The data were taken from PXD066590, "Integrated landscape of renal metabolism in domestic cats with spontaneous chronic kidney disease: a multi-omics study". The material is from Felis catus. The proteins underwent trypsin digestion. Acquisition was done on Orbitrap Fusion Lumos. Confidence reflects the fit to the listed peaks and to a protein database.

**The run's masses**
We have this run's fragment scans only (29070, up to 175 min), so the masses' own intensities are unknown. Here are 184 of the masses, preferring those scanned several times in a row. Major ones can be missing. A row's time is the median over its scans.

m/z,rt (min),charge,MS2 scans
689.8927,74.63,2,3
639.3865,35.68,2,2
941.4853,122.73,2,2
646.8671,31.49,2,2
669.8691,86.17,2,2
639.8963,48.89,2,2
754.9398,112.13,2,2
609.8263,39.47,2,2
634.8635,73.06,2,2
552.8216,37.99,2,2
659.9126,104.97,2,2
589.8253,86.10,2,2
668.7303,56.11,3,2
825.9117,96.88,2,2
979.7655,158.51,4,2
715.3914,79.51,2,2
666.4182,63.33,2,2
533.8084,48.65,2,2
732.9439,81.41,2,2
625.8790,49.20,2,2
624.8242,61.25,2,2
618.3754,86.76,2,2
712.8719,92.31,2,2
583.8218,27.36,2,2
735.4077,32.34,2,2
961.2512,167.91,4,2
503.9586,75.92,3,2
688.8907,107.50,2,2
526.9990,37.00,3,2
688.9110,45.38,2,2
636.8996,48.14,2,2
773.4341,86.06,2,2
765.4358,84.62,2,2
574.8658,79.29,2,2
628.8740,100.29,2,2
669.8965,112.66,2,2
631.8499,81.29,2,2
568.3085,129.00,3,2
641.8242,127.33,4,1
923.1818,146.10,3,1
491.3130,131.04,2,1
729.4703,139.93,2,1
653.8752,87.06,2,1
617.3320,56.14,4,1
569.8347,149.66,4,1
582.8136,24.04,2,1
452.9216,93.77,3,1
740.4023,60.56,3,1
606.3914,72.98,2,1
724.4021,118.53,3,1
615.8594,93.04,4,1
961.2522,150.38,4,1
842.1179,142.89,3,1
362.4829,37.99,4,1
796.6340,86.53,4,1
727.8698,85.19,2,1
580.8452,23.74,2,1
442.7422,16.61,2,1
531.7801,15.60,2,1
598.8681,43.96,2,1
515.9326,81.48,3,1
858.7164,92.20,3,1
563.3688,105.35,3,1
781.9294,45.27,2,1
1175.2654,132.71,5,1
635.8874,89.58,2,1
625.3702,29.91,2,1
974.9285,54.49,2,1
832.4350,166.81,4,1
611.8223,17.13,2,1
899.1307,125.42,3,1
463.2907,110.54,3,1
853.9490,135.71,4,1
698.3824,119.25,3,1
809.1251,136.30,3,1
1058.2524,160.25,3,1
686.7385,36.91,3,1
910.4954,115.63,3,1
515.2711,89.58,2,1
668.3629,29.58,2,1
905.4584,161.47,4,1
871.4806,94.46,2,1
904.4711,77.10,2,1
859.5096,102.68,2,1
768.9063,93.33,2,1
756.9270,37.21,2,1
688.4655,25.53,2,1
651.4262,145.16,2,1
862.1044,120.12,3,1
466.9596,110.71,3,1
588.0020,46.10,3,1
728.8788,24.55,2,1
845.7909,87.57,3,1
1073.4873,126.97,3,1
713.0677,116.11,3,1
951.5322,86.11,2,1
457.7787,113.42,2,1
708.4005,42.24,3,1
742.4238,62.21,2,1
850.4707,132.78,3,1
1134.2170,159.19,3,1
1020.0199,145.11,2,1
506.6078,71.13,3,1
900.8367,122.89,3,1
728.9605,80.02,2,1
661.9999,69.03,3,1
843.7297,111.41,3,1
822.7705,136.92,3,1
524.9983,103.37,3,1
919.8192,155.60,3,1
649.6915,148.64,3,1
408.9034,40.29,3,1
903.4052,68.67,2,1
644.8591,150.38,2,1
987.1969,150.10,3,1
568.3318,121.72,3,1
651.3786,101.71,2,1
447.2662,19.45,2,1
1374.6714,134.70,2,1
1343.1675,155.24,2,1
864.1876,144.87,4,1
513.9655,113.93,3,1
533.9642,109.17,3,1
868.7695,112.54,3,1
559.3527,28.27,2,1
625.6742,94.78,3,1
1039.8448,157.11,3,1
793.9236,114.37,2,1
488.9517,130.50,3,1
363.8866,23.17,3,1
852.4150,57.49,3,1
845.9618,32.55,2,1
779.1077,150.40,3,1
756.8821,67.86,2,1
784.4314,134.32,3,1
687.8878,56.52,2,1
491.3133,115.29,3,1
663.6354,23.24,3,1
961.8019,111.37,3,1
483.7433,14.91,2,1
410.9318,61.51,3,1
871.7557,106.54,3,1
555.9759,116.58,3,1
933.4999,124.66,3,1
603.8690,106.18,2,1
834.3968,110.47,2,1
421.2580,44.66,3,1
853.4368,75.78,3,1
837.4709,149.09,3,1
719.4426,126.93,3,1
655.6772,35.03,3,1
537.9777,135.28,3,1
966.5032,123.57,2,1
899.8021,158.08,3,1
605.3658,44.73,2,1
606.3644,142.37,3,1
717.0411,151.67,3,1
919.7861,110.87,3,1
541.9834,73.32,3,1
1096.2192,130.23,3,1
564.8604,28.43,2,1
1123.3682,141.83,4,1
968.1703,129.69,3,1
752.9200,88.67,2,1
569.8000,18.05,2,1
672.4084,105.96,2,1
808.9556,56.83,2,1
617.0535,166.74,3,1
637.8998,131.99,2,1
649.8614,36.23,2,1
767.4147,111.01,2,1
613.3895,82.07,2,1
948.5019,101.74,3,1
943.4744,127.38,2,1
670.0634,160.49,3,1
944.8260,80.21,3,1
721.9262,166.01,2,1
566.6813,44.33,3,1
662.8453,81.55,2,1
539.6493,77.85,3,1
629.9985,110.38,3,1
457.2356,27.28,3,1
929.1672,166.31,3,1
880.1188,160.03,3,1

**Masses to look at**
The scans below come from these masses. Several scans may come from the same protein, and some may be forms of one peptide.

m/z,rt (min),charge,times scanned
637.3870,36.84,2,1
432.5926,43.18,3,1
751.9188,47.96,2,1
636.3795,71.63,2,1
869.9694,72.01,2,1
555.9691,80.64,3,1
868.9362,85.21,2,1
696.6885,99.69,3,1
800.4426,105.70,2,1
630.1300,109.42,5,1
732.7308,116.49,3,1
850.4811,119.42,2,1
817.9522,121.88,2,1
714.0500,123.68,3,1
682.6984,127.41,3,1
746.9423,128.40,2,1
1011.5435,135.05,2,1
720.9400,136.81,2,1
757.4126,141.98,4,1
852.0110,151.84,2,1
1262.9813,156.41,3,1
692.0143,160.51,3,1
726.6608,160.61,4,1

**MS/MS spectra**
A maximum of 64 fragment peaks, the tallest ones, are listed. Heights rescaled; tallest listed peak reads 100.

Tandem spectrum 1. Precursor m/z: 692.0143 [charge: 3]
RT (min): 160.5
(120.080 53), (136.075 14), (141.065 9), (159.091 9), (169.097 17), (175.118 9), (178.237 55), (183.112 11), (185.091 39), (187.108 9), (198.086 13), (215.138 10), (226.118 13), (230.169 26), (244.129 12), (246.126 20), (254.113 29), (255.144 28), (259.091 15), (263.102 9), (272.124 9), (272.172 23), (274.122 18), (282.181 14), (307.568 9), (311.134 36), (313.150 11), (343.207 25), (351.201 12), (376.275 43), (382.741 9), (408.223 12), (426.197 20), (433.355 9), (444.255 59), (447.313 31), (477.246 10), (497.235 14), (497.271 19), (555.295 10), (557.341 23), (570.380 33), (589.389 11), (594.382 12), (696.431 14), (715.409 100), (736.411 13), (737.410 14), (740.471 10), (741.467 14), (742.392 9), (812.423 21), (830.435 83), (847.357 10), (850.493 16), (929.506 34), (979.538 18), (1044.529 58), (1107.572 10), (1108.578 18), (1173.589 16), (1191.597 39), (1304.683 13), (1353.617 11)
Best candidate: (ac)-AASGPALC(cam)LFDVDGTLTAPR - confident, 99%
Labelled peaks:
(120.080 53) immonium F, (136.075 14) n/a, (141.065 9) n/a, (159.091 9) n/a, (169.097 17) int(PA), (175.118 9) y1, (178.237 55) n/a, (183.112 11) n/a, (185.091 39) b2, (187.108 9) n/a, (198.086 13) n/a, (215.138 10) int(TL), (226.118 13) int(GPA), (230.169 26) n/a, (244.129 12) a3, (246.126 20) int(LC(cam)-CO), (254.113 29) b3-H2O, (255.144 28) y2-NH3, (259.091 15) n/a, (263.102 9) int(FD), (272.124 9) b3, (272.172 23) y2, (274.122 18) int(LC(cam)), (282.181 14) int(PAL), (307.568 9) n/a, (311.134 36) b4-H2O, (313.150 11) int(ASGP), (343.207 25) y3, (351.201 12) n/a, (376.275 43) n/a, (382.741 9) n/a, (408.223 12) n/a, (426.197 20) b5, (433.355 9) n/a, (444.255 59) y4, (447.313 31) n/a, (477.246 10) n/a, (497.235 14) b6, (497.271 19) n/a, (555.295 10) int(PALC(cam)L), (557.341 23) y5, (570.380 33) n/a, (589.389 11) n/a, (594.382 12) n/a, (696.431 14) n/a, (715.409 100) y7, (736.411 13) n/a, (737.410 14) n/a, (740.471 10) n/a, (741.467 14) n/a, (742.392 9) n/a, (812.423 21) y8-H2O, (830.435 83) y8, (847.357 10) n/a, (850.493 16) n/a, (929.506 34) y9, (979.538 18) n/a, (1044.529 58) y10, (1107.572 10) n/a, (1108.578 18) n/a, (1173.589 16) y11-H2O, (1191.597 39) y11, (1304.683 13) y12, (1353.617 11) n/a

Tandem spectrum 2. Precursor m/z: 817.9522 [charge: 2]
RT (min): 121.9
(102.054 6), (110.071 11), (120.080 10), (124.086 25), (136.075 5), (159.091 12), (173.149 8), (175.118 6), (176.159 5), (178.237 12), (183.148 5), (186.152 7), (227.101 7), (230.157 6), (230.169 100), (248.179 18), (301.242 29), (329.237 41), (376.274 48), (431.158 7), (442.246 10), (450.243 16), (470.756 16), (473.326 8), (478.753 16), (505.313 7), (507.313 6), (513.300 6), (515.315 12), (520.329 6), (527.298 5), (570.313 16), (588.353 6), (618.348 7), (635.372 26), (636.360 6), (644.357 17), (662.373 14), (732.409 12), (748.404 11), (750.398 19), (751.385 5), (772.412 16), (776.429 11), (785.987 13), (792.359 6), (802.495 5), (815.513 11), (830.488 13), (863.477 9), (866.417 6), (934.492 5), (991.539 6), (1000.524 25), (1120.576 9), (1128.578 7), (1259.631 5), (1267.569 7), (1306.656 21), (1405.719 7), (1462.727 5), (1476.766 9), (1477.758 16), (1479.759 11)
Best candidate: (tmt)-VWEQIDQMK(tmt) - confident, 99%
Labelled peaks:
(102.054 6) immonium E, (110.071 11) n/a, (120.080 10) n/a, (124.086 25) n/a, (136.075 5) n/a, (159.091 12) immonium W, (173.149 8) n/a, (175.118 6) n/a, (176.159 5) n/a, (178.237 12) n/a, (183.148 5) n/a, (186.152 7) n/a, (227.101 7) n/a, (230.157 6) n/a, (230.169 100) intact tag, (248.179 18) n/a, (301.242 29) a1, (329.237 41) b1, (376.274 48) y1, (431.158 7) n/a, (442.246 10) n/a, (450.243 16) n/a, (470.756 16) n/a, (473.326 8) n/a, (478.753 16) n/a, (505.313 7) n/a, (507.313 6) y2, (513.300 6) n/a, (515.315 12) b2, (520.329 6) n/a, (527.298 5) n/a, (570.313 16) n/a, (588.353 6) n/a, (618.348 7) y3-NH3, (635.372 26) y3, (636.360 6) n/a, (644.357 17) b3, (662.373 14) n/a, (732.409 12) n/a, (748.404 11) n/a, (750.398 19) y4, (751.385 5) n/a, (772.412 16) b4, (776.429 11) n/a, (785.987 13) n/a, (792.359 6) n/a, (802.495 5) n/a, (815.513 11) n/a, (830.488 13) n/a, (863.477 9) y5, (866.417 6) n/a, (934.492 5) n/a, (991.539 6) y6, (1000.524 25) b6, (1120.576 9) y7, (1128.578 7) b7, (1259.631 5) b8, (1267.569 7) n/a, (1306.656 21) y8, (1405.719 7) n/a, (1462.727 5) n/a, (1476.766 9) n/a, (1477.758 16) n/a, (1479.759 11) n/a

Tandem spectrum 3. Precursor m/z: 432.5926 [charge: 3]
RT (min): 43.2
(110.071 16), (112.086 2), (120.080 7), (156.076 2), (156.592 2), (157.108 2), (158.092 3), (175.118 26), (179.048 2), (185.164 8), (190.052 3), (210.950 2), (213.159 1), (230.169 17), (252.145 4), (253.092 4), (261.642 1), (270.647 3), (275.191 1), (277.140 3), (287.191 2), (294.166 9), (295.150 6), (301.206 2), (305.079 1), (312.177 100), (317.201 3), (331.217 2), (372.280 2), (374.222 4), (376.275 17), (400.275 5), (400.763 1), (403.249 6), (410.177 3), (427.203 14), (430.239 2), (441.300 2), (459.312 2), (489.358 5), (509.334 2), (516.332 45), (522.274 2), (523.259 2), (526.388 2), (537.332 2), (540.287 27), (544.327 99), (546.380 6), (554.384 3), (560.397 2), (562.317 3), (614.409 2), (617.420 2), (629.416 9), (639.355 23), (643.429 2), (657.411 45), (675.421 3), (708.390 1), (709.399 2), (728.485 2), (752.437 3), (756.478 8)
Best candidate: (tmt)-SGGLLVIDHR - confident, 99%
Labelled peaks:
(110.071 16) immonium H, (112.086 2) immonium R-NH3, (120.080 7) n/a, (156.076 2) n/a, (156.592 2) y2++, (157.108 2) y1-H2O, (158.092 3) y1-NH3, (175.118 26) y1, (179.048 2) n/a, (185.164 8) int(LV-CO), (190.052 3) n/a, (210.950 2) n/a, (213.159 1) int(LV), (230.169 17) intact tag, (252.145 4) n/a, (253.092 4) int(DH), (261.642 1) y4-H2O++, (270.647 3) y4++, (275.191 1) n/a, (277.140 3) n/a, (287.191 2) n/a, (294.166 9) y2-H2O, (295.150 6) y2-NH3, (301.206 2) n/a, (305.079 1) n/a, (312.177 100) y2, (317.201 3) b1, (331.217 2) n/a, (372.280 2) n/a, (374.222 4) b2, (376.275 17) n/a, (400.275 5) n/a, (400.763 1) n/a, (403.249 6) a3, (410.177 3) y3-NH3, (427.203 14) y3, (430.239 2) n/a, (441.300 2) n/a, (459.312 2) n/a, (489.358 5) n/a, (509.334 2) n/a, (516.332 45) a4, (522.274 2) y4-H2O, (523.259 2) y4-NH3, (526.388 2) n/a, (537.332 2) n/a, (540.287 27) y4, (544.327 99) b4, (546.380 6) n/a, (554.384 3) n/a, (560.397 2) n/a, (562.317 3) n/a, (614.409 2) n/a, (617.420 2) n/a, (629.416 9) a5, (639.355 23) y5, (643.429 2) n/a, (657.411 45) b5, (675.421 3) n/a, (708.390 1) n/a, (709.399 2) n/a, (728.485 2) a6, (752.437 3) y6, (756.478 8) b6

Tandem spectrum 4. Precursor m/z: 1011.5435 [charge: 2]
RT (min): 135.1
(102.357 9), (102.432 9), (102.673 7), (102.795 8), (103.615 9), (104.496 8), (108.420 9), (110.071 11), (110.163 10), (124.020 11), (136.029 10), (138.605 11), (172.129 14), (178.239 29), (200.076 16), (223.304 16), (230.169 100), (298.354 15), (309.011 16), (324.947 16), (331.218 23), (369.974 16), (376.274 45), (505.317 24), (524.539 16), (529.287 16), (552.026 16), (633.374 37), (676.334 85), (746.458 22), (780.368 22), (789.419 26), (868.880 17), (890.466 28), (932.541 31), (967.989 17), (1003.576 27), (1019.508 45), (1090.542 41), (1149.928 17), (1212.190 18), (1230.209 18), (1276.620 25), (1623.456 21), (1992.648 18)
Best candidate: (tmt)-TTEDLTEAWLQEK(tmt) - confident, 99%
Labelled peaks:
(102.357 9) n/a, (102.432 9) n/a, (102.673 7) n/a, (102.795 8) n/a, (103.615 9) n/a, (104.496 8) n/a, (108.420 9) n/a, (110.071 11) n/a, (110.163 10) n/a, (124.020 11) n/a, (136.029 10) n/a, (138.605 11) n/a, (172.129 14) n/a, (178.239 29) n/a, (200.076 16) n/a, (223.304 16) n/a, (230.169 100) intact tag, (298.354 15) n/a, (309.011 16) n/a, (324.947 16) n/a, (331.218 23) b1, (369.974 16) n/a, (376.274 45) y1, (505.317 24) y2, (524.539 16) n/a, (529.287 16) n/a, (552.026 16) n/a, (633.374 37) y3, (676.334 85) b4, (746.458 22) y4, (780.368 22) n/a, (789.419 26) b5, (868.880 17) n/a, (890.466 28) b6, (932.541 31) y5, (967.989 17) n/a, (1003.576 27) y6, (1019.508 45) b7, (1090.542 41) b8, (1149.928 17) n/a, (1212.190 18) n/a, (1230.209 18) n/a, (1276.620 25) b9, (1623.456 21) n/a, (1992.648 18) n/a

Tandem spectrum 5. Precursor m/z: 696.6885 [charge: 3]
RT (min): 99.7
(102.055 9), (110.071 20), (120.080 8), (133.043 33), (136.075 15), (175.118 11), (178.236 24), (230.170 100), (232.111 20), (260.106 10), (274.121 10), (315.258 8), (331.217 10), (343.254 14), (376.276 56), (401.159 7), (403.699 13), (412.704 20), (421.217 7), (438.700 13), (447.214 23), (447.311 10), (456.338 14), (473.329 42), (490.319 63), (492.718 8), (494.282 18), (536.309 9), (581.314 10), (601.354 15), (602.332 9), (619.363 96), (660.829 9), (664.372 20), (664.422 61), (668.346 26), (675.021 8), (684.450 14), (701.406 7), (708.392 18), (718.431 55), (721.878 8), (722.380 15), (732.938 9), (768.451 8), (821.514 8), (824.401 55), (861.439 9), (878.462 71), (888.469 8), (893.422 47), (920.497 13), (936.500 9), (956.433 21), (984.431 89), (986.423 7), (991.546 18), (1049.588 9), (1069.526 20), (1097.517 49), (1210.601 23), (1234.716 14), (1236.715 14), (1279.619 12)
Best candidate: (tmt)-TYSNEC(cam)LLC(cam)VENK(tmt) - confident, 99%
Labelled peaks:
(102.055 9) immonium E, (110.071 20) n/a, (120.080 8) n/a, (133.043 33) immonium C(cam), (136.075 15) immonium Y, (175.118 11) n/a, (178.236 24) n/a, (230.170 100) intact tag, (232.111 20) int(C(cam)V-CO), (260.106 10) int(C(cam)V), (274.121 10) int(C(cam)L), (315.258 8) n/a, (331.217 10) b1, (343.254 14) n/a, (376.276 56) y1, (401.159 7) n/a, (403.699 13) n/a, (412.704 20) n/a, (421.217 7) n/a, (438.700 13) n/a, (447.214 23) n/a, (447.311 10) n/a, (456.338 14) n/a, (473.329 42) n/a, (490.319 63) y2, (492.718 8) n/a, (494.282 18) b2, (536.309 9) n/a, (581.314 10) b3, (601.354 15) y3-H2O, (602.332 9) y3-NH3, (619.363 96) y3, (660.829 9) n/a, (664.372 20) n/a, (664.422 61) n/a, (668.346 26) n/a, (675.021 8) n/a, (684.450 14) n/a, (701.406 7) y4-NH3, (708.392 18) n/a, (718.431 55) y4, (721.878 8) n/a, (722.380 15) n/a, (732.938 9) n/a, (768.451 8) n/a, (821.514 8) n/a, (824.401 55) b5, (861.439 9) y5-NH3, (878.462 71) y5, (888.469 8) n/a, (893.422 47) n/a, (920.497 13) n/a, (936.500 9) n/a, (956.433 21) a6, (984.431 89) b6, (986.423 7) n/a, (991.546 18) y6, (1049.588 9) n/a, (1069.526 20) a7, (1097.517 49) b7, (1210.601 23) b8, (1234.716 14) n/a, (1236.715 14) n/a, (1279.619 12) n/a

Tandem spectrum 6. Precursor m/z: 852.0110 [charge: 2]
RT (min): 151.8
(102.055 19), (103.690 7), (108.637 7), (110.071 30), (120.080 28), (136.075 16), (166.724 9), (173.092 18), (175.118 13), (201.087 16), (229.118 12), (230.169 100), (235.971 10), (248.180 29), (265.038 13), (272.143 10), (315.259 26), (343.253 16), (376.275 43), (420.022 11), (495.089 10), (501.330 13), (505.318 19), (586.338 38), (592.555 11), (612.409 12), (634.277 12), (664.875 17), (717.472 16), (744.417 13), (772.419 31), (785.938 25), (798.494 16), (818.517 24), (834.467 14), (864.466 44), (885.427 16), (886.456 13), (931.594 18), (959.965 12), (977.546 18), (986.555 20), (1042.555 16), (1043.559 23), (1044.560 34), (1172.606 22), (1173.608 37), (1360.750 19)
Best candidate: (tmt)-INEWLTLVEK(tmt) - confident, 99%
Labelled peaks:
(102.055 19) immonium E, (103.690 7) n/a, (108.637 7) n/a, (110.071 30) n/a, (120.080 28) n/a, (136.075 16) n/a, (166.724 9) n/a, (173.092 18) n/a, (175.118 13) n/a, (201.087 16) n/a, (229.118 12) n/a, (230.169 100) intact tag, (235.971 10) n/a, (248.180 29) n/a, (265.038 13) n/a, (272.143 10) n/a, (315.259 26) a1, (343.253 16) b1, (376.275 43) y1, (420.022 11) n/a, (495.089 10) n/a, (501.330 13) n/a, (505.318 19) y2, (586.338 38) b3, (592.555 11) n/a, (612.409 12) n/a, (634.277 12) n/a, (664.875 17) n/a, (717.472 16) y4, (744.417 13) a4, (772.419 31) b4, (785.938 25) n/a, (798.494 16) n/a, (818.517 24) y5, (834.467 14) n/a, (864.466 44) n/a, (885.427 16) n/a, (886.456 13) n/a, (931.594 18) y6, (959.965 12) n/a, (977.546 18) n/a, (986.555 20) b6, (1042.555 16) n/a, (1043.559 23) n/a, (1044.560 34) n/a, (1172.606 22) n/a, (1173.608 37) n/a, (1360.750 19) y9

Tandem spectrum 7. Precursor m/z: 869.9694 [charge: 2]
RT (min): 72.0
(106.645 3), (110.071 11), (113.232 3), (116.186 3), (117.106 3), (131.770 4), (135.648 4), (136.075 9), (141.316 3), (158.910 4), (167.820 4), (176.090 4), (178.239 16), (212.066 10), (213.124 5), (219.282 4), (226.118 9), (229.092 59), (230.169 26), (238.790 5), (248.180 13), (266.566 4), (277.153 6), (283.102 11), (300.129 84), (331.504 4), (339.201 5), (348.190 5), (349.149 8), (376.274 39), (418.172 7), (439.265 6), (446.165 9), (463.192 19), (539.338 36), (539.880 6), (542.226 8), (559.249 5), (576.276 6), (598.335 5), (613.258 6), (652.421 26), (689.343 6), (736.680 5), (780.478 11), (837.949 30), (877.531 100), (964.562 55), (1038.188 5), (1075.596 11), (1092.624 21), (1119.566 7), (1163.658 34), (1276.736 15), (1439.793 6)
Best candidate: unassigned

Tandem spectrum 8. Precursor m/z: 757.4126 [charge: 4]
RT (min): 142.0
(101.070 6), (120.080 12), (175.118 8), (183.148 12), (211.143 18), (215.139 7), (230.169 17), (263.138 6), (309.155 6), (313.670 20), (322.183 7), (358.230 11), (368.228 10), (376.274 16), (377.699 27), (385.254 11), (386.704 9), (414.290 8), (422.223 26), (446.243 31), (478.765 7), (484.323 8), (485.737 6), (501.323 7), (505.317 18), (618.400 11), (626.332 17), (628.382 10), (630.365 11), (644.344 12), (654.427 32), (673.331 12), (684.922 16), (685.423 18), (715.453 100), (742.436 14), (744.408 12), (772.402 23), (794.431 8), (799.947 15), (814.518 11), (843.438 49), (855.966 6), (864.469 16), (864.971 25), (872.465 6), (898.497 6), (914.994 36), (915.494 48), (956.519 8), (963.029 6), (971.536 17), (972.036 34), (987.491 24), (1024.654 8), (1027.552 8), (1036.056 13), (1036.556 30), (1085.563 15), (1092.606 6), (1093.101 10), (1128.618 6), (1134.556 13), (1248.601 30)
Best candidate: (tmt)-SEPTQALELTEDDIK(tmt)EDGIVPLR - confident, 99%
Labelled peaks:
(101.070 6) immonium Q, (120.080 12) n/a, (175.118 8) y1, (183.148 12) n/a, (211.143 18) n/a, (215.139 7) n/a, (230.169 17) intact tag, (263.138 6) n/a, (309.155 6) n/a, (313.670 20) n/a, (322.183 7) n/a, (358.230 11) n/a, (368.228 10) y3-NH3, (376.274 16) n/a, (377.699 27) n/a, (385.254 11) y3, (386.704 9) n/a, (414.290 8) n/a, (422.223 26) n/a, (446.243 31) b2, (478.765 7) n/a, (484.323 8) y4, (485.737 6) n/a, (501.323 7) n/a, (505.317 18) n/a, (618.400 11) n/a, (626.332 17) b4-H2O, (628.382 10) y9++, (630.365 11) n/a, (644.344 12) b4, (654.427 32) y6, (673.331 12) n/a, (684.922 16) y10++, (685.423 18) y10++ isotope, (715.453 100) n/a, (742.436 14) y11++, (744.408 12) a5, (772.402 23) b5, (794.431 8) n/a, (799.947 15) y12++, (814.518 11) n/a, (843.438 49) b6, (855.966 6) n/a, (864.469 16) y13++, (864.971 25) y13++ isotope, (872.465 6) n/a, (898.497 6) y8, (914.994 36) y14++, (915.494 48) y14++ isotope, (956.519 8) b7, (963.029 6) y15-NH3++, (971.536 17) y15++, (972.036 34) y15++ isotope, (987.491 24) n/a, (1024.654 8) n/a, (1027.552 8) y16-NH3++, (1036.056 13) y16++, (1036.556 30) y16++ isotope, (1085.563 15) b8, (1092.606 6) y17++, (1093.101 10) y17++ isotope, (1128.618 6) n/a, (1134.556 13) n/a, (1248.601 30) n/a

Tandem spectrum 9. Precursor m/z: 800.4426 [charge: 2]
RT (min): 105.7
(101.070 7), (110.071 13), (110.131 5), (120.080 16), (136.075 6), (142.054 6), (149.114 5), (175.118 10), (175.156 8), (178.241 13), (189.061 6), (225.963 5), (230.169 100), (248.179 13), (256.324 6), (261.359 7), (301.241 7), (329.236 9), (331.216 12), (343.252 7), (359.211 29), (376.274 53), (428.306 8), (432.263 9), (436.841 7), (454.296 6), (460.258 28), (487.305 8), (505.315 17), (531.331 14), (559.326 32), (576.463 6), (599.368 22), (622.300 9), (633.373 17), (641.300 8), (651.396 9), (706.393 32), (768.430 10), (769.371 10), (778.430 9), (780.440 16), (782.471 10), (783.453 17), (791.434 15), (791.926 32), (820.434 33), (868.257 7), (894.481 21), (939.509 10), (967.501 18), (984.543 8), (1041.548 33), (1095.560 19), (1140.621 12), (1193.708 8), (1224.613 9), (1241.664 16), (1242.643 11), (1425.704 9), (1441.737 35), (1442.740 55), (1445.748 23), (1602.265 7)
Best candidate: (tmt)-ETVFNFQEK(tmt) - confident, 99%
Labelled peaks:
(101.070 7) immonium Q, (110.071 13) n/a, (110.131 5) n/a, (120.080 16) immonium F, (136.075 6) n/a, (142.054 6) n/a, (149.114 5) n/a, (175.118 10) n/a, (175.156 8) n/a, (178.241 13) n/a, (189.061 6) n/a, (225.963 5) n/a, (230.169 100) intact tag, (248.179 13) n/a, (256.324 6) n/a, (261.359 7) n/a, (301.241 7) n/a, (329.236 9) n/a, (331.216 12) a1, (343.252 7) n/a, (359.211 29) b1, (376.274 53) y1, (428.306 8) n/a, (432.263 9) a2, (436.841 7) n/a, (454.296 6) n/a, (460.258 28) b2, (487.305 8) y2-H2O, (505.315 17) y2, (531.331 14) a3, (559.326 32) b3, (576.463 6) n/a, (599.368 22) n/a, (622.300 9) n/a, (633.373 17) y3, (641.300 8) n/a, (651.396 9) n/a, (706.393 32) b4, (768.430 10) n/a, (769.371 10) n/a, (778.430 9) n/a, (780.440 16) y4, (782.471 10) n/a, (783.453 17) n/a, (791.434 15) parent-H2O++, (791.926 32) parent-NH3++, (820.434 33) b5, (868.257 7) n/a, (894.481 21) y5, (939.509 10) a6, (967.501 18) b6, (984.543 8) n/a, (1041.548 33) y6, (1095.560 19) b7, (1140.621 12) y7, (1193.708 8) n/a, (1224.613 9) b8, (1241.664 16) y8, (1242.643 11) n/a, (1425.704 9) n/a, (1441.737 35) n/a, (1442.740 55) n/a, (1445.748 23) n/a, (1602.265 7) n/a

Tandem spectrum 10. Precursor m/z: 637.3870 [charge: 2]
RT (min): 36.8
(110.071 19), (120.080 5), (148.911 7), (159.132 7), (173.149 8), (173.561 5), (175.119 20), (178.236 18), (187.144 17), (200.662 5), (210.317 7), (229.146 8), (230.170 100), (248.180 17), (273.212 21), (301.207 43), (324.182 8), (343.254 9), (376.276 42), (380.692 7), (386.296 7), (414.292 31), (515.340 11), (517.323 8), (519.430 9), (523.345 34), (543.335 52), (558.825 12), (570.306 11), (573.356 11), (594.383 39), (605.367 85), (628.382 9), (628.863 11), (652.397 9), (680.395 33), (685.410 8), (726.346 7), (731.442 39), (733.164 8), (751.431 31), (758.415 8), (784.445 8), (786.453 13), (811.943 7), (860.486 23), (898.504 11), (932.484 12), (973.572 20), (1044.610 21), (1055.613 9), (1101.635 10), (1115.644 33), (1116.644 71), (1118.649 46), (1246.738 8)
Best candidate: (tmt)-ALEHAFK(tmt) - confident, 99%
Labelled peaks:
(110.071 19) immonium H, (120.080 5) immonium F, (148.911 7) n/a, (159.132 7) n/a, (173.149 8) n/a, (173.561 5) n/a, (175.119 20) n/a, (178.236 18) n/a, (187.144 17) n/a, (200.662 5) n/a, (210.317 7) n/a, (229.146 8) n/a, (230.170 100) intact tag, (248.180 17) n/a, (273.212 21) a1, (301.207 43) b1, (324.182 8) n/a, (343.254 9) n/a, (376.276 42) y1, (380.692 7) n/a, (386.296 7) a2, (414.292 31) b2, (515.340 11) a3, (517.323 8) n/a, (519.430 9) n/a, (523.345 34) y2, (543.335 52) b3, (558.825 12) n/a, (570.306 11) n/a, (573.356 11) n/a, (594.383 39) y3, (605.367 85) n/a, (628.382 9) parent-H2O++, (628.863 11) n/a, (652.397 9) a4, (680.395 33) b4, (685.410 8) n/a, (726.346 7) n/a, (731.442 39) y4, (733.164 8) n/a, (751.431 31) b5, (758.415 8) n/a, (784.445 8) n/a, (786.453 13) n/a, (811.943 7) n/a, (860.486 23) y5, (898.504 11) b6, (932.484 12) n/a, (973.572 20) y6, (1044.610 21) n/a, (1055.613 9) n/a, (1101.635 10) n/a, (1115.644 33) n/a, (1116.644 71) n/a, (1118.649 46) n/a, (1246.738 8) n/a
Probable co-eluting peptide: (tmt)-LSSPATLNSR [z=2] - 175.119 [y1], 517.323 [b3], 685.410 [b5], 758.415 [y7], 786.453 [b6], 932.484 [y9]

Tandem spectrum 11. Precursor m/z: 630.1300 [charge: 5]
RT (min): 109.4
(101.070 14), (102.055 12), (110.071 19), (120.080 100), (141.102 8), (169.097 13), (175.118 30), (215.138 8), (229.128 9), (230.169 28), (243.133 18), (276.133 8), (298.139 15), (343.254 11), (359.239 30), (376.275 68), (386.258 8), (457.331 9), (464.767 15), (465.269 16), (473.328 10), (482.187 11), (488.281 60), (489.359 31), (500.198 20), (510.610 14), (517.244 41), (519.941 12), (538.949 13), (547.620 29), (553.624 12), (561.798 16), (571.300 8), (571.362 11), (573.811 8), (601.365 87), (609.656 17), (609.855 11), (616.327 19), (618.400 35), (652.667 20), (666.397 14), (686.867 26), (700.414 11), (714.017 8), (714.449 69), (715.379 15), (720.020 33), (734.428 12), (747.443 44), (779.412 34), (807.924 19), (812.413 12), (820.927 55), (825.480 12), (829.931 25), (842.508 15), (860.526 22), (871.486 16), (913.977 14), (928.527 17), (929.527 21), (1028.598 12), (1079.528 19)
Best candidate: (tmt)-IVEYHHNHIGQTPAESDFQLLEIAR - confident, 99%
Labelled peaks:
(101.070 14) immonium Q, (102.055 12) immonium E, (110.071 19) immonium H, (120.080 100) immonium F, (141.102 8) int(PA-CO), (169.097 13) int(PA), (175.118 30) y1, (215.138 8) int(LE-CO), (229.128 9) y2-NH3, (230.169 28) intact tag, (243.133 18) int(LE), (276.133 8) int(FQ), (298.139 15) int(PAE), (343.254 11) b1, (359.239 30) y3, (376.275 68) n/a, (386.258 8) n/a, (457.331 9) n/a, (464.767 15) n/a, (465.269 16) n/a, (473.328 10) n/a, (482.187 11) n/a, (488.281 60) y4, (489.359 31) n/a, (500.198 20) int(PAESD), (510.610 14) n/a, (517.244 41) n/a, (519.941 12) b11+++, (538.949 13) n/a, (547.620 29) n/a, (553.624 12) b12+++, (561.798 16) b7++, (571.300 8) n/a, (571.362 11) b3, (573.811 8) n/a, (601.365 87) y5, (609.656 17) b14+++, (609.855 11) n/a, (616.327 19) n/a, (618.400 35) n/a, (652.667 20) b15+++, (666.397 14) n/a, (686.867 26) b9++, (700.414 11) n/a, (714.017 8) n/a, (714.449 69) y6, (715.379 15) b10++, (720.020 33) b17+++, (734.428 12) b4, (747.443 44) n/a, (779.412 34) b11++, (807.924 19) n/a, (812.413 12) n/a, (820.927 55) b12-H2O++, (825.480 12) y7-NH3, (829.931 25) b12++, (842.508 15) y7, (860.526 22) n/a, (871.486 16) b5, (913.977 14) b14++, (928.527 17) n/a, (929.527 21) n/a, (1028.598 12) n/a, (1079.528 19) b17++

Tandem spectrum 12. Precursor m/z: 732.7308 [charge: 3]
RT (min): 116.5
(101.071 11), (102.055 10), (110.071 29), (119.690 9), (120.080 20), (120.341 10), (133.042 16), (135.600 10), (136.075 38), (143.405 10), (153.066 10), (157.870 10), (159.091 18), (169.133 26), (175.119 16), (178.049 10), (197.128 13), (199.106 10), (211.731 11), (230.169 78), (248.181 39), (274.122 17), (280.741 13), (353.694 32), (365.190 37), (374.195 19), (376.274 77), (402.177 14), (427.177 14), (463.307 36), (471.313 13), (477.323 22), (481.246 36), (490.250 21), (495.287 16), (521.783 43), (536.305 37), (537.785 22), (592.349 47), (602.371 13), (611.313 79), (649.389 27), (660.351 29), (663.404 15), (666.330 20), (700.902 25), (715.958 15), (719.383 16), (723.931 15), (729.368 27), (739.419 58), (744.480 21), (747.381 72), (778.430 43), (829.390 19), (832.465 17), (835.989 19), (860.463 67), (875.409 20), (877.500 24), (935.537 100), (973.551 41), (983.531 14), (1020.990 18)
Best candidate: (tmt)-SATGNSILC(cam)QPVFESK(tmt) - confident, 99%
Labelled peaks:
(101.071 11) immonium Q, (102.055 10) immonium E, (110.071 29) n/a, (119.690 9) n/a, (120.080 20) immonium F, (120.341 10) n/a, (133.042 16) immonium C(cam), (135.600 10) n/a, (136.075 38) n/a, (143.405 10) n/a, (153.066 10) n/a, (157.870 10) n/a, (159.091 18) n/a, (169.133 26) n/a, (175.119 16) n/a, (178.049 10) n/a, (197.128 13) n/a, (199.106 10) n/a, (211.731 11) n/a, (230.169 78) intact tag, (248.181 39) n/a, (274.122 17) n/a, (280.741 13) n/a, (353.694 32) n/a, (365.190 37) n/a, (374.195 19) n/a, (376.274 77) y1, (402.177 14) int(LC(cam)Q), (427.177 14) n/a, (463.307 36) y2, (471.313 13) n/a, (477.323 22) n/a, (481.246 36) n/a, (490.250 21) n/a, (495.287 16) n/a, (521.783 43) n/a, (536.305 37) n/a, (537.785 22) n/a, (592.349 47) y3, (602.371 13) n/a, (611.313 79) n/a, (649.389 27) n/a, (660.351 29) b5, (663.404 15) n/a, (666.330 20) n/a, (700.902 25) n/a, (715.958 15) n/a, (719.383 16) a6, (723.931 15) n/a, (729.368 27) b6-H2O, (739.419 58) y4, (744.480 21) n/a, (747.381 72) b6, (778.430 43) n/a, (829.390 19) n/a, (832.465 17) a7, (835.989 19) n/a, (860.463 67) b7, (875.409 20) n/a, (877.500 24) n/a, (935.537 100) y6, (973.551 41) b8, (983.531 14) n/a, (1020.990 18) n/a

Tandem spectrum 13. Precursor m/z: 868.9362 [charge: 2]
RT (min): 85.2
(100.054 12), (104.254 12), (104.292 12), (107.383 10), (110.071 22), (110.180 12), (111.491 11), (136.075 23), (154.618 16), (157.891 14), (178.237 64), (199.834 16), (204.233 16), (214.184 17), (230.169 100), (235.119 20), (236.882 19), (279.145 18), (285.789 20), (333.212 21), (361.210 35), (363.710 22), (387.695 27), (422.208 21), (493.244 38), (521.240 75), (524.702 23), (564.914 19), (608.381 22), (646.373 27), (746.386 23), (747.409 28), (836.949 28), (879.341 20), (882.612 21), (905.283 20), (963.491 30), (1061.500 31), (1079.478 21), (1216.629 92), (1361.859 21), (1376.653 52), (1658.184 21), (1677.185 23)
Best candidate: (tmt)-MC(cam)PGVSEAPALYGR - fairly confident, 90%
Labelled peaks:
(100.054 12) n/a, (104.254 12) n/a, (104.292 12) n/a, (107.383 10) n/a, (110.071 22) n/a, (110.180 12) n/a, (111.491 11) n/a, (136.075 23) immonium Y, (154.618 16) n/a, (157.891 14) n/a, (178.237 64) n/a, (199.834 16) n/a, (204.233 16) n/a, (214.184 17) n/a, (230.169 100) intact tag, (235.119 20) n/a, (236.882 19) n/a, (279.145 18) n/a, (285.789 20) n/a, (333.212 21) a1, (361.210 35) b1, (363.710 22) n/a, (387.695 27) n/a, (422.208 21) n/a, (493.244 38) a2, (521.240 75) b2, (524.702 23) n/a, (564.914 19) n/a, (608.381 22) n/a, (646.373 27) n/a, (746.386 23) n/a, (747.409 28) y7, (836.949 28) n/a, (879.341 20) n/a, (882.612 21) n/a, (905.283 20) n/a, (963.491 30) y9, (1061.500 31) b8, (1079.478 21) n/a, (1216.629 92) y12, (1361.859 21) n/a, (1376.653 52) y13, (1658.184 21) n/a, (1677.185 23) n/a

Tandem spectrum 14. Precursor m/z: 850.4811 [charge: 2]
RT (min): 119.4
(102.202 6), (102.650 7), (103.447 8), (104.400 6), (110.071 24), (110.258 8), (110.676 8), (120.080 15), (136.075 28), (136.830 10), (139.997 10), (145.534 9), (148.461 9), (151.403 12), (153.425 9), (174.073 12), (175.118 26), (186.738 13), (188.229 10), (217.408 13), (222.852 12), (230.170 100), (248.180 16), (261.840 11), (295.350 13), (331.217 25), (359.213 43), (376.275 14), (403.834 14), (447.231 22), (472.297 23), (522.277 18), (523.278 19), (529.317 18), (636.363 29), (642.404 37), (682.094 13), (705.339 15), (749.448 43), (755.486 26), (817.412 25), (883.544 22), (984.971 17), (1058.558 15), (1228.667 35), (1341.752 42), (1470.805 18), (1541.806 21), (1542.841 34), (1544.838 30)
Best candidate: (tmt)-ELGLLQLQEGASGR - confident, 99%
Labelled peaks:
(102.202 6) n/a, (102.650 7) n/a, (103.447 8) n/a, (104.400 6) n/a, (110.071 24) n/a, (110.258 8) n/a, (110.676 8) n/a, (120.080 15) n/a, (136.075 28) n/a, (136.830 10) n/a, (139.997 10) n/a, (145.534 9) n/a, (148.461 9) n/a, (151.403 12) n/a, (153.425 9) n/a, (174.073 12) n/a, (175.118 26) y1, (186.738 13) n/a, (188.229 10) n/a, (217.408 13) n/a, (222.852 12) n/a, (230.170 100) intact tag, (248.180 16) n/a, (261.840 11) n/a, (295.350 13) n/a, (331.217 25) a1, (359.213 43) b1, (376.275 14) n/a, (403.834 14) n/a, (447.231 22) y5, (472.297 23) b2, (522.277 18) n/a, (523.278 19) n/a, (529.317 18) b3, (636.363 29) n/a, (642.404 37) b4, (682.094 13) n/a, (705.339 15) n/a, (749.448 43) n/a, (755.486 26) b5, (817.412 25) y8, (883.544 22) b6, (984.971 17) n/a, (1058.558 15) y10, (1228.667 35) y12, (1341.752 42) y13, (1470.805 18) n/a, (1541.806 21) n/a, (1542.841 34) n/a, (1544.838 30) n/a

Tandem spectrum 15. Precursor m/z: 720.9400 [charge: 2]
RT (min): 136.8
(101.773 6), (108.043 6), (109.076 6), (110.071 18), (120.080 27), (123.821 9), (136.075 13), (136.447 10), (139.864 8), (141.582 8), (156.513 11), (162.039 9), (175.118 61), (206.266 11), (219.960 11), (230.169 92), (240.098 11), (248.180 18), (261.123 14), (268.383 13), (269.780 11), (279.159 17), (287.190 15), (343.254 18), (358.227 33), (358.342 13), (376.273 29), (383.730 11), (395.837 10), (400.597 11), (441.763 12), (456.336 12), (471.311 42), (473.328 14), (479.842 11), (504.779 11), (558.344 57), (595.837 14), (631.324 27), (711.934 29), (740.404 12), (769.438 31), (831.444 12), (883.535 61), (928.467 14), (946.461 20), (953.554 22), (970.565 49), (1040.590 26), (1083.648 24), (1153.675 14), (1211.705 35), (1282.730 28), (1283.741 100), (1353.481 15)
Best candidate: (tmt)-GALSPGGLASLLR - confident, 99%
Labelled peaks:
(101.773 6) n/a, (108.043 6) n/a, (109.076 6) n/a, (110.071 18) n/a, (120.080 27) n/a, (123.821 9) n/a, (136.075 13) n/a, (136.447 10) n/a, (139.864 8) n/a, (141.582 8) n/a, (156.513 11) n/a, (162.039 9) n/a, (175.118 61) y1, (206.266 11) n/a, (219.960 11) n/a, (230.169 92) intact tag, (240.098 11) n/a, (248.180 18) n/a, (261.123 14) n/a, (268.383 13) n/a, (269.780 11) n/a, (279.159 17) n/a, (287.190 15) b1, (343.254 18) n/a, (358.227 33) b2, (358.342 13) n/a, (376.273 29) n/a, (383.730 11) n/a, (395.837 10) n/a, (400.597 11) n/a, (441.763 12) n/a, (456.336 12) n/a, (471.311 42) b3, (473.328 14) n/a, (479.842 11) n/a, (504.779 11) n/a, (558.344 57) b4, (595.837 14) n/a, (631.324 27) n/a, (711.934 29) parent-H2O++, (740.404 12) n/a, (769.438 31) b7, (831.444 12) n/a, (883.535 61) y9, (928.467 14) n/a, (946.461 20) n/a, (953.554 22) b9, (970.565 49) y10, (1040.590 26) b10, (1083.648 24) y11, (1153.675 14) b11, (1211.705 35) n/a, (1282.730 28) n/a, (1283.741 100) n/a, (1353.481 15) n/a

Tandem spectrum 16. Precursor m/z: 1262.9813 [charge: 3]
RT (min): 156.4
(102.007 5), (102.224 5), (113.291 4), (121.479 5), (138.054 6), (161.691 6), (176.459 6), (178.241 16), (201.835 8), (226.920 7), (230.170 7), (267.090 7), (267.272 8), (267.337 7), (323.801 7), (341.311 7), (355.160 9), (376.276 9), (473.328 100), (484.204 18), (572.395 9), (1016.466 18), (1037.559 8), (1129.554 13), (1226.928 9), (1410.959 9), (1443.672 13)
Best candidate: (tmt)-GEAVDEGEIAENLPEQEILIQSVC(cam)ETMVPK(tmt) as its M+1 isotope - tentative, 60%
Labelled peaks:
(102.007 5) n/a, (102.224 5) n/a, (113.291 4) n/a, (121.479 5) n/a, (138.054 6) n/a, (161.691 6) n/a, (176.459 6) n/a, (178.241 16) n/a, (201.835 8) n/a, (226.920 7) n/a, (230.170 7) intact tag, (267.090 7) n/a, (267.272 8) n/a, (267.337 7) n/a, (323.801 7) n/a, (341.311 7) n/a, (355.160 9) int(PEQ), (376.276 9) y1, (473.328 100) y2, (484.204 18) int(PEQE), (572.395 9) y3, (1016.466 18) b8, (1037.559 8) n/a, (1129.554 13) b9, (1226.928 9) n/a, (1410.959 9) n/a, (1443.672 13) b12

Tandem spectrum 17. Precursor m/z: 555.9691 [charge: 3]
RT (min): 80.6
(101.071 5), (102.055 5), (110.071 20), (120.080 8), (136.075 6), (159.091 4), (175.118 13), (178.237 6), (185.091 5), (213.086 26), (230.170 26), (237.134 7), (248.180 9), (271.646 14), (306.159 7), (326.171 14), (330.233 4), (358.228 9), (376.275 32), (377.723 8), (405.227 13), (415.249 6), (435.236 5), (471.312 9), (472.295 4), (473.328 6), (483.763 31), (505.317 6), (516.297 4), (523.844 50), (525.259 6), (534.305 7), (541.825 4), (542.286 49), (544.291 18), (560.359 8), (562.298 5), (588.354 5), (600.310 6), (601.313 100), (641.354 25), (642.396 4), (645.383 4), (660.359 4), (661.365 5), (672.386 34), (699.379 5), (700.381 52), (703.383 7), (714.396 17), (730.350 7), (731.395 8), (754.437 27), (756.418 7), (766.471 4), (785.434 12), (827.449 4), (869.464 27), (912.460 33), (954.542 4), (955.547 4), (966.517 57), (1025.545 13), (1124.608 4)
Best candidate: (tmt)-QGEGVPDLVHVMR - confident, 99%
Labelled peaks:
(101.071 5) immonium Q, (102.055 5) immonium E, (110.071 20) immonium H, (120.080 8) n/a, (136.075 6) n/a, (159.091 4) n/a, (175.118 13) y1, (178.237 6) n/a, (185.091 5) int(PD-CO), (213.086 26) int(PD), (230.170 26) intact tag, (237.134 7) int(VH), (248.180 9) n/a, (271.646 14) y4++, (306.159 7) y2, (326.171 14) int(PDL), (330.233 4) a1, (358.228 9) b1, (376.275 32) n/a, (377.723 8) y6++, (405.227 13) y3, (415.249 6) b2, (435.236 5) y7++, (471.312 9) n/a, (472.295 4) n/a, (473.328 6) n/a, (483.763 31) y8++, (505.317 6) n/a, (516.297 4) a3, (523.844 50) n/a, (525.259 6) y4-NH3, (534.305 7) n/a, (541.825 4) n/a, (542.286 49) y4, (544.291 18) b3, (560.359 8) n/a, (562.298 5) int(PDLVH), (588.354 5) n/a, (600.310 6) n/a, (601.313 100) b4, (641.354 25) y5, (642.396 4) n/a, (645.383 4) n/a, (660.359 4) n/a, (661.365 5) int(PDLVHV), (672.386 34) a5, (699.379 5) n/a, (700.381 52) b5, (703.383 7) n/a, (714.396 17) n/a, (730.350 7) n/a, (731.395 8) n/a, (754.437 27) y6, (756.418 7) n/a, (766.471 4) n/a, (785.434 12) n/a, (827.449 4) n/a, (869.464 27) y7, (912.460 33) b7, (954.542 4) n/a, (955.547 4) n/a, (966.517 57) y8, (1025.545 13) b8, (1124.608 4) b9

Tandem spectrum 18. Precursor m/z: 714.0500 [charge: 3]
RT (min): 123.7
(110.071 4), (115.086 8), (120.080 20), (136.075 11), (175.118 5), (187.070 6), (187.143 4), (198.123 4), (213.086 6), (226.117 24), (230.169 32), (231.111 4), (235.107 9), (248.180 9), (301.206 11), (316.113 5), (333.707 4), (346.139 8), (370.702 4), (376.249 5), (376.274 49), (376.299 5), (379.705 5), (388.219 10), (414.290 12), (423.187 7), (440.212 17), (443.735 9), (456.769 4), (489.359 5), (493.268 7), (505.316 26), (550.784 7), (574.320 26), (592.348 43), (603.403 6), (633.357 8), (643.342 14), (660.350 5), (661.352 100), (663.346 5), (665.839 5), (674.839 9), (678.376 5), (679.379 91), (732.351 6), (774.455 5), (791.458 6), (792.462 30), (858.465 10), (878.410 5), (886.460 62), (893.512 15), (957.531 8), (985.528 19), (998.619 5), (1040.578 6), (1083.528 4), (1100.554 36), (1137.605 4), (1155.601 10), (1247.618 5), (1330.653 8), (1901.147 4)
Best candidate: (tmt)-ALC(cam)SPQVDFTLSSEK(tmt) - confident, 99%
Labelled peaks:
(110.071 4) n/a, (115.086 8) n/a, (120.080 20) immonium F, (136.075 11) n/a, (175.118 5) n/a, (187.070 6) n/a, (187.143 4) n/a, (198.123 4) int(PQ-CO), (213.086 6) n/a, (226.117 24) int(PQ), (230.169 32) intact tag, (231.111 4) n/a, (235.107 9) n/a, (248.180 9) n/a, (301.206 11) b1, (316.113 5) n/a, (333.707 4) n/a, (346.139 8) n/a, (370.702 4) n/a, (376.249 5) n/a, (376.274 49) y1, (376.299 5) n/a, (379.705 5) n/a, (388.219 10) y5-NH3++, (414.290 12) b2, (423.187 7) n/a, (440.212 17) int(PQVD), (443.735 9) n/a, (456.769 4) n/a, (489.359 5) n/a, (493.268 7) n/a, (505.316 26) y2, (550.784 7) n/a, (574.320 26) b3, (592.348 43) y3, (603.403 6) n/a, (633.357 8) a4, (643.342 14) b4-H2O, (660.350 5) n/a, (661.352 100) b4, (663.346 5) n/a, (665.839 5) n/a, (674.839 9) n/a, (678.376 5) n/a, (679.379 91) y4, (732.351 6) n/a, (774.455 5) y5-H2O, (791.458 6) n/a, (792.462 30) y5, (858.465 10) a6, (878.410 5) n/a, (886.460 62) b6, (893.512 15) y6, (957.531 8) a7, (985.528 19) b7, (998.619 5) n/a, (1040.578 6) y7, (1083.528 4) b8-NH3, (1100.554 36) b8, (1137.605 4) n/a, (1155.601 10) y8, (1247.618 5) b9, (1330.653 8) b10-H2O, (1901.147 4) n/a

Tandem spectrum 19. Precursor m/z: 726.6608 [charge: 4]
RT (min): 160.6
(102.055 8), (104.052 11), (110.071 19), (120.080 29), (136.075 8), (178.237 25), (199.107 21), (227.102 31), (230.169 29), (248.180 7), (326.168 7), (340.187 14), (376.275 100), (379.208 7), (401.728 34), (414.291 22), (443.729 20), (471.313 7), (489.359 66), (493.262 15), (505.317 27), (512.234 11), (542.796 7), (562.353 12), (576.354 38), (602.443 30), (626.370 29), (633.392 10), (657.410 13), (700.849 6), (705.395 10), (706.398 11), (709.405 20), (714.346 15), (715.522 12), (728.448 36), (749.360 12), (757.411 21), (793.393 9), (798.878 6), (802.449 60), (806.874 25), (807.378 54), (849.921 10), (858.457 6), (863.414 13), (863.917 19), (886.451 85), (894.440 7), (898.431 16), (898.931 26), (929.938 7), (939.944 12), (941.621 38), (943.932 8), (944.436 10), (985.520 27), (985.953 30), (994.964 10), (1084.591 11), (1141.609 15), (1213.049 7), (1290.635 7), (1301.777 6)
Best candidate: (tmt)-ALPDMEVVGLNFSSATTPELLLK(tmt) - confident, 99%
Labelled peaks:
(102.055 8) immonium E, (104.052 11) immonium M, (110.071 19) n/a, (120.080 29) immonium F, (136.075 8) n/a, (178.237 25) n/a, (199.107 21) n/a, (227.102 31) n/a, (230.169 29) intact tag, (248.180 7) n/a, (326.168 7) int(LPD), (340.187 14) int(PEL), (376.275 100) y1, (379.208 7) n/a, (401.728 34) n/a, (414.291 22) b2, (443.729 20) n/a, (471.313 7) y6++, (489.359 66) y2, (493.262 15) n/a, (505.317 27) n/a, (512.234 11) n/a, (542.796 7) n/a, (562.353 12) n/a, (576.354 38) n/a, (602.443 30) y3, (626.370 29) b4, (633.392 10) n/a, (657.410 13) n/a, (700.849 6) n/a, (705.395 10) n/a, (706.398 11) n/a, (709.405 20) n/a, (714.346 15) n/a, (715.522 12) y4, (728.448 36) n/a, (749.360 12) n/a, (757.411 21) b5, (793.393 9) n/a, (798.878 6) n/a, (802.449 60) n/a, (806.874 25) n/a, (807.378 54) n/a, (849.921 10) n/a, (858.457 6) a6, (863.414 13) n/a, (863.917 19) n/a, (886.451 85) b6, (894.440 7) n/a, (898.431 16) n/a, (898.931 26) n/a, (929.938 7) n/a, (939.944 12) n/a, (941.621 38) y6, (943.932 8) n/a, (944.436 10) n/a, (985.520 27) b7, (985.953 30) n/a, (994.964 10) n/a, (1084.591 11) b8, (1141.609 15) b9, (1213.049 7) n/a, (1290.635 7) n/a, (1301.777 6) y10

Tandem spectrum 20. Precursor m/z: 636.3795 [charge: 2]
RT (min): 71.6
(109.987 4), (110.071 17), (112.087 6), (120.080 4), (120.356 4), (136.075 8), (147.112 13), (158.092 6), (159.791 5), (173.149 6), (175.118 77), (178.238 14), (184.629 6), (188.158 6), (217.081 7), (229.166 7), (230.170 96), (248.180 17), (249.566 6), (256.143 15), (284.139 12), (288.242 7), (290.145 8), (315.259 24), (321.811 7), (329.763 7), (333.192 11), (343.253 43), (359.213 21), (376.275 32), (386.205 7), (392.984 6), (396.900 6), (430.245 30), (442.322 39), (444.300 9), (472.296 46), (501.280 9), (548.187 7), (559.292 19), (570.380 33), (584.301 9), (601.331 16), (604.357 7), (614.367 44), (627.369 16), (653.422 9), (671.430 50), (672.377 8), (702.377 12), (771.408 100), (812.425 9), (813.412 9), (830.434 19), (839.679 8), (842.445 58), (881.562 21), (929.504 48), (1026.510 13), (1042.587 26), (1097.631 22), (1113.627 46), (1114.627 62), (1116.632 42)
Best candidate: (tmt)-LVQTPLTDR - confident, 99%
Labelled peaks:
(109.987 4) n/a, (110.071 17) n/a, (112.087 6) immonium R-NH3, (120.080 4) n/a, (120.356 4) n/a, (136.075 8) n/a, (147.112 13) n/a, (158.092 6) y1-NH3, (159.791 5) n/a, (173.149 6) n/a, (175.118 77) y1, (178.238 14) n/a, (184.629 6) n/a, (188.158 6) n/a, (217.081 7) n/a, (229.166 7) n/a, (230.170 96) intact tag, (248.180 17) n/a, (249.566 6) n/a, (256.143 15) n/a, (284.139 12) n/a, (288.242 7) n/a, (290.145 8) y2, (315.259 24) a1, (321.811 7) n/a, (329.763 7) n/a, (333.192 11) n/a, (343.253 43) b1, (359.213 21) n/a, (376.275 32) n/a, (386.205 7) n/a, (392.984 6) n/a, (396.900 6) n/a, (430.245 30) n/a, (442.322 39) b2, (444.300 9) n/a, (472.296 46) n/a, (501.280 9) n/a, (548.187 7) n/a, (559.292 19) n/a, (570.380 33) b3, (584.301 9) y5-NH3, (601.331 16) y5, (604.357 7) n/a, (614.367 44) n/a, (627.369 16) parent-H2O++, (653.422 9) b4-H2O, (671.430 50) b4, (672.377 8) n/a, (702.377 12) y6, (771.408 100) n/a, (812.425 9) y7-H2O, (813.412 9) y7-NH3, (830.434 19) y7, (839.679 8) n/a, (842.445 58) n/a, (881.562 21) b6, (929.504 48) y8, (1026.510 13) n/a, (1042.587 26) n/a, (1097.631 22) b8, (1113.627 46) n/a, (1114.627 62) n/a, (1116.632 42) n/a

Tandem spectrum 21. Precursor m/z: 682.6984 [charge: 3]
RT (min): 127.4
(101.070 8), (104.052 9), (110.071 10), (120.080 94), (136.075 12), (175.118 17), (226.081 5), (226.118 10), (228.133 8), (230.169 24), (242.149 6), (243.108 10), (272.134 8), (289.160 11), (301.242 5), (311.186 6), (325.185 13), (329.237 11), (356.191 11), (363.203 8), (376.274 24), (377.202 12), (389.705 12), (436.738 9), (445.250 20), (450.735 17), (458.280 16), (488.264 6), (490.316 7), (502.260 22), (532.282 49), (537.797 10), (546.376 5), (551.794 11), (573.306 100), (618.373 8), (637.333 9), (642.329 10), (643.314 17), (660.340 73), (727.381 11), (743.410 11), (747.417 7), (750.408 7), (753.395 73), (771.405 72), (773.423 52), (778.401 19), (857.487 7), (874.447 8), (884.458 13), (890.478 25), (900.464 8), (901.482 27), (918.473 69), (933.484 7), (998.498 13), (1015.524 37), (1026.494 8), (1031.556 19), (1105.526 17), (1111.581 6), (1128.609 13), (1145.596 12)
Best candidate: (tmt)-VEDPTFLNQLQSGVNR - confident, 99%
Labelled peaks:
(101.070 8) immonium Q, (104.052 9) n/a, (110.071 10) n/a, (120.080 94) immonium F, (136.075 12) n/a, (175.118 17) y1, (226.081 5) n/a, (226.118 10) n/a, (228.133 8) int(LN), (230.169 24) intact tag, (242.149 6) int(QL), (243.108 10) int(NQ), (272.134 8) y2-NH3, (289.160 11) y2, (301.242 5) a1, (311.186 6) n/a, (325.185 13) n/a, (329.237 11) b1, (356.191 11) int(LNQ), (363.203 8) n/a, (376.274 24) n/a, (377.202 12) n/a, (389.705 12) n/a, (436.738 9) n/a, (445.250 20) y4, (450.735 17) n/a, (458.280 16) b2, (488.264 6) n/a, (490.316 7) n/a, (502.260 22) n/a, (532.282 49) y5, (537.797 10) n/a, (546.376 5) n/a, (551.794 11) n/a, (573.306 100) b3, (618.373 8) n/a, (637.333 9) n/a, (642.329 10) y6-H2O, (643.314 17) y6-NH3, (660.340 73) y6, (727.381 11) n/a, (743.410 11) a5, (747.417 7) n/a, (750.408 7) n/a, (753.395 73) b5-H2O, (771.405 72) b5, (773.423 52) y7, (778.401 19) n/a, (857.487 7) n/a, (874.447 8) n/a, (884.458 13) y8-NH3, (890.478 25) a6, (900.464 8) b6-H2O, (901.482 27) y8, (918.473 69) b6, (933.484 7) n/a, (998.498 13) y9-NH3, (1015.524 37) y9, (1026.494 8) n/a, (1031.556 19) b7, (1105.526 17) n/a, (1111.581 6) y10-NH3, (1128.609 13) y10, (1145.596 12) b8

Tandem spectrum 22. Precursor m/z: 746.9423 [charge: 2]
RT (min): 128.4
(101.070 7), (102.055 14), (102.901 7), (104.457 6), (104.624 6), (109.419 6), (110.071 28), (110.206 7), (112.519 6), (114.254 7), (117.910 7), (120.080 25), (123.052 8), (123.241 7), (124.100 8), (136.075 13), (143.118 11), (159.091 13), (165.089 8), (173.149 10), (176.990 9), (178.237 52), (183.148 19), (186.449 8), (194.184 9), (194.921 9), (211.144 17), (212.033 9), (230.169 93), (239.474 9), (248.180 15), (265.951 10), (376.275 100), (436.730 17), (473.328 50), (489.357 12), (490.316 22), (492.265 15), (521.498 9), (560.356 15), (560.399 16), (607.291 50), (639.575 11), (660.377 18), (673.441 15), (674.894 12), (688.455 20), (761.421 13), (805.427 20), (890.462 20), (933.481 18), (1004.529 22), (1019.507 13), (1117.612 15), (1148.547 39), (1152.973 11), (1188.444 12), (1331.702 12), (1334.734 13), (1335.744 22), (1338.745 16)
Best candidate: (tmt)-FDDVVQAIK(tmt) - confident, 99%
Labelled peaks:
(101.070 7) immonium Q, (102.055 14) n/a, (102.901 7) n/a, (104.457 6) n/a, (104.624 6) n/a, (109.419 6) n/a, (110.071 28) n/a, (110.206 7) n/a, (112.519 6) n/a, (114.254 7) n/a, (117.910 7) n/a, (120.080 25) immonium F, (123.052 8) n/a, (123.241 7) n/a, (124.100 8) n/a, (136.075 13) n/a, (143.118 11) n/a, (159.091 13) n/a, (165.089 8) n/a, (173.149 10) n/a, (176.990 9) n/a, (178.237 52) n/a, (183.148 19) n/a, (186.449 8) n/a, (194.184 9) n/a, (194.921 9) n/a, (211.144 17) n/a, (212.033 9) n/a, (230.169 93) intact tag, (239.474 9) n/a, (248.180 15) n/a, (265.951 10) n/a, (376.275 100) y1, (436.730 17) n/a, (473.328 50) n/a, (489.357 12) y2, (490.316 22) n/a, (492.265 15) b2, (521.498 9) n/a, (560.356 15) n/a, (560.399 16) y3, (607.291 50) b3, (639.575 11) n/a, (660.377 18) n/a, (673.441 15) n/a, (674.894 12) n/a, (688.455 20) y4, (761.421 13) n/a, (805.427 20) b5, (890.462 20) n/a, (933.481 18) b6, (1004.529 22) b7, (1019.507 13) n/a, (1117.612 15) b8, (1148.547 39) n/a, (1152.973 11) n/a, (1188.444 12) n/a, (1331.702 12) n/a, (1334.734 13) n/a, (1335.744 22) n/a, (1338.745 16) n/a

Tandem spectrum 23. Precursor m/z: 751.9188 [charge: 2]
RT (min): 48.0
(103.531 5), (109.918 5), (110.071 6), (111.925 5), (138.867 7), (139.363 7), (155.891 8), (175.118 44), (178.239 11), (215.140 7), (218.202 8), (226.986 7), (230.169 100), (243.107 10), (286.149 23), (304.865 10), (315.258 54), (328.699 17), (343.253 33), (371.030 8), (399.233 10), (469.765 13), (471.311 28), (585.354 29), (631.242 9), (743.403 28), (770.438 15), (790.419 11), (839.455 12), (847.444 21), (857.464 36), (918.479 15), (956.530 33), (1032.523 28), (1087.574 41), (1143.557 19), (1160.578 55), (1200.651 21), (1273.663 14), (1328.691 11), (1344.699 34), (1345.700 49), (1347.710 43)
Best candidate: (tmt)-IQNAGGSVMIQR - confident, 99%
Labelled peaks:
(103.531 5) n/a, (109.918 5) n/a, (110.071 6) n/a, (111.925 5) n/a, (138.867 7) n/a, (139.363 7) n/a, (155.891 8) n/a, (175.118 44) y1, (178.239 11) n/a, (215.140 7) n/a, (218.202 8) n/a, (226.986 7) n/a, (230.169 100) intact tag, (243.107 10) int(QN), (286.149 23) y2-NH3, (304.865 10) n/a, (315.258 54) a1, (328.699 17) n/a, (343.253 33) b1, (371.030 8) n/a, (399.233 10) y3-NH3, (469.765 13) n/a, (471.311 28) b2, (585.354 29) b3, (631.242 9) n/a, (743.403 28) parent-NH3++, (770.438 15) b6, (790.419 11) y7, (839.455 12) b7-H2O, (847.444 21) y8, (857.464 36) b7, (918.479 15) y9, (956.530 33) b8, (1032.523 28) y10, (1087.574 41) b9, (1143.557 19) y11-NH3, (1160.578 55) y11, (1200.651 21) b10, (1273.663 14) n/a, (1328.691 11) n/a, (1344.699 34) n/a, (1345.700 49) n/a, (1347.710 43) n/a

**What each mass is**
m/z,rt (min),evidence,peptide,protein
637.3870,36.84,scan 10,(tmt)-ALEHAFK(tmt),DYNC1H1
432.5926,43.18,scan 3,(tmt)-SGGLLVIDHR,GNMT
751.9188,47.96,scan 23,(tmt)-IQNAGGSVMIQR,RAB21
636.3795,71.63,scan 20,(tmt)-LVQTPLTDR,DYNC1H1
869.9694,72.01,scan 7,unknown,-
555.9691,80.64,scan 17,(tmt)-QGEGVPDLVHVMR,RAB21
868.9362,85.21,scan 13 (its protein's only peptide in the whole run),(tmt)-MC(cam)PGVSEAPALYGR,MRGPRF (rests on one peptide)
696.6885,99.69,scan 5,(tmt)-TYSNEC(cam)LLC(cam)VENK(tmt),SPINK1
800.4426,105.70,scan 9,(tmt)-ETVFNFQEK(tmt),DYNC1H1
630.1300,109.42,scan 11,(tmt)-IVEYHHNHIGQTPAESDFQLLEIAR,FARP1
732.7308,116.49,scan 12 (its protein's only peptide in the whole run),(tmt)-SATGNSILC(cam)QPVFESK(tmt),GIMAP5 (rests on one peptide)
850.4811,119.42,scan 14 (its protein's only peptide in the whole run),(tmt)-ELGLLQLQEGASGR,TTC39B (rests on one peptide)
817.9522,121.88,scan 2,(tmt)-VWEQIDQMK(tmt),DYNC1H1
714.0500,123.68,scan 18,(tmt)-ALC(cam)SPQVDFTLSSEK(tmt),C4a anaphylatoxin (A0ABI7YU38)
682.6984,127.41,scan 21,(tmt)-VEDPTFLNQLQSGVNR,DYNC1H1
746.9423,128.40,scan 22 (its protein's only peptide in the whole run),(tmt)-FDDVVQAIK(tmt),PLCG2 (rests on one peptide)
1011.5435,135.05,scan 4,(tmt)-TTEDLTEAWLQEK(tmt),POLR2E
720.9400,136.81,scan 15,(tmt)-GALSPGGLASLLR,C4a anaphylatoxin (A0ABI7YU38)
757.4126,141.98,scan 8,(tmt)-SEPTQALELTEDDIK(tmt)EDGIVPLR,TXNL1
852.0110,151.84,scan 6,(tmt)-INEWLTLVEK(tmt),DYNC1H1
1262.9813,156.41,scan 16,(tmt)-GEAVDEGEIAENLPEQEILIQSVC(cam)ETMVPK(tmt) as its M+1 isotope (uncertain),"DYNC1H1, if the peptide is right"
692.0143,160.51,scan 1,(ac)-AASGPALC(cam)LFDVDGTLTAPR,PMM2
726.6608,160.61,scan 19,(tmt)-ALPDMEVVGLNFSSATTPELLLK(tmt),DYNC1H1

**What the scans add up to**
- Scans 2, 6, 9, 10, 19, 20 and 21: 7 peptides of AAA+ ATPase domain-containing protein (DYNC1H1, A0ABI7XU61). These scans cover residues 236-251, 838-846, 1339-1347, 1698-1707, 1879-1887, 2436-2442 and 2611-2633 of its 4447 residues. Scan 16 may belong here too.
- Scans 15 and 18: 2 peptides of C4a anaphylatoxin (A0ABI7YU38). These scans cover residues 171-185 and 1097-1109 of its 1848 residues.
- Scans 17 and 23: 2 peptides of protein-serine/threonine phosphatase (RAB21, A0ABI7ZDG1). These scans cover residues 309-320 and 457-469 of its 516 residues.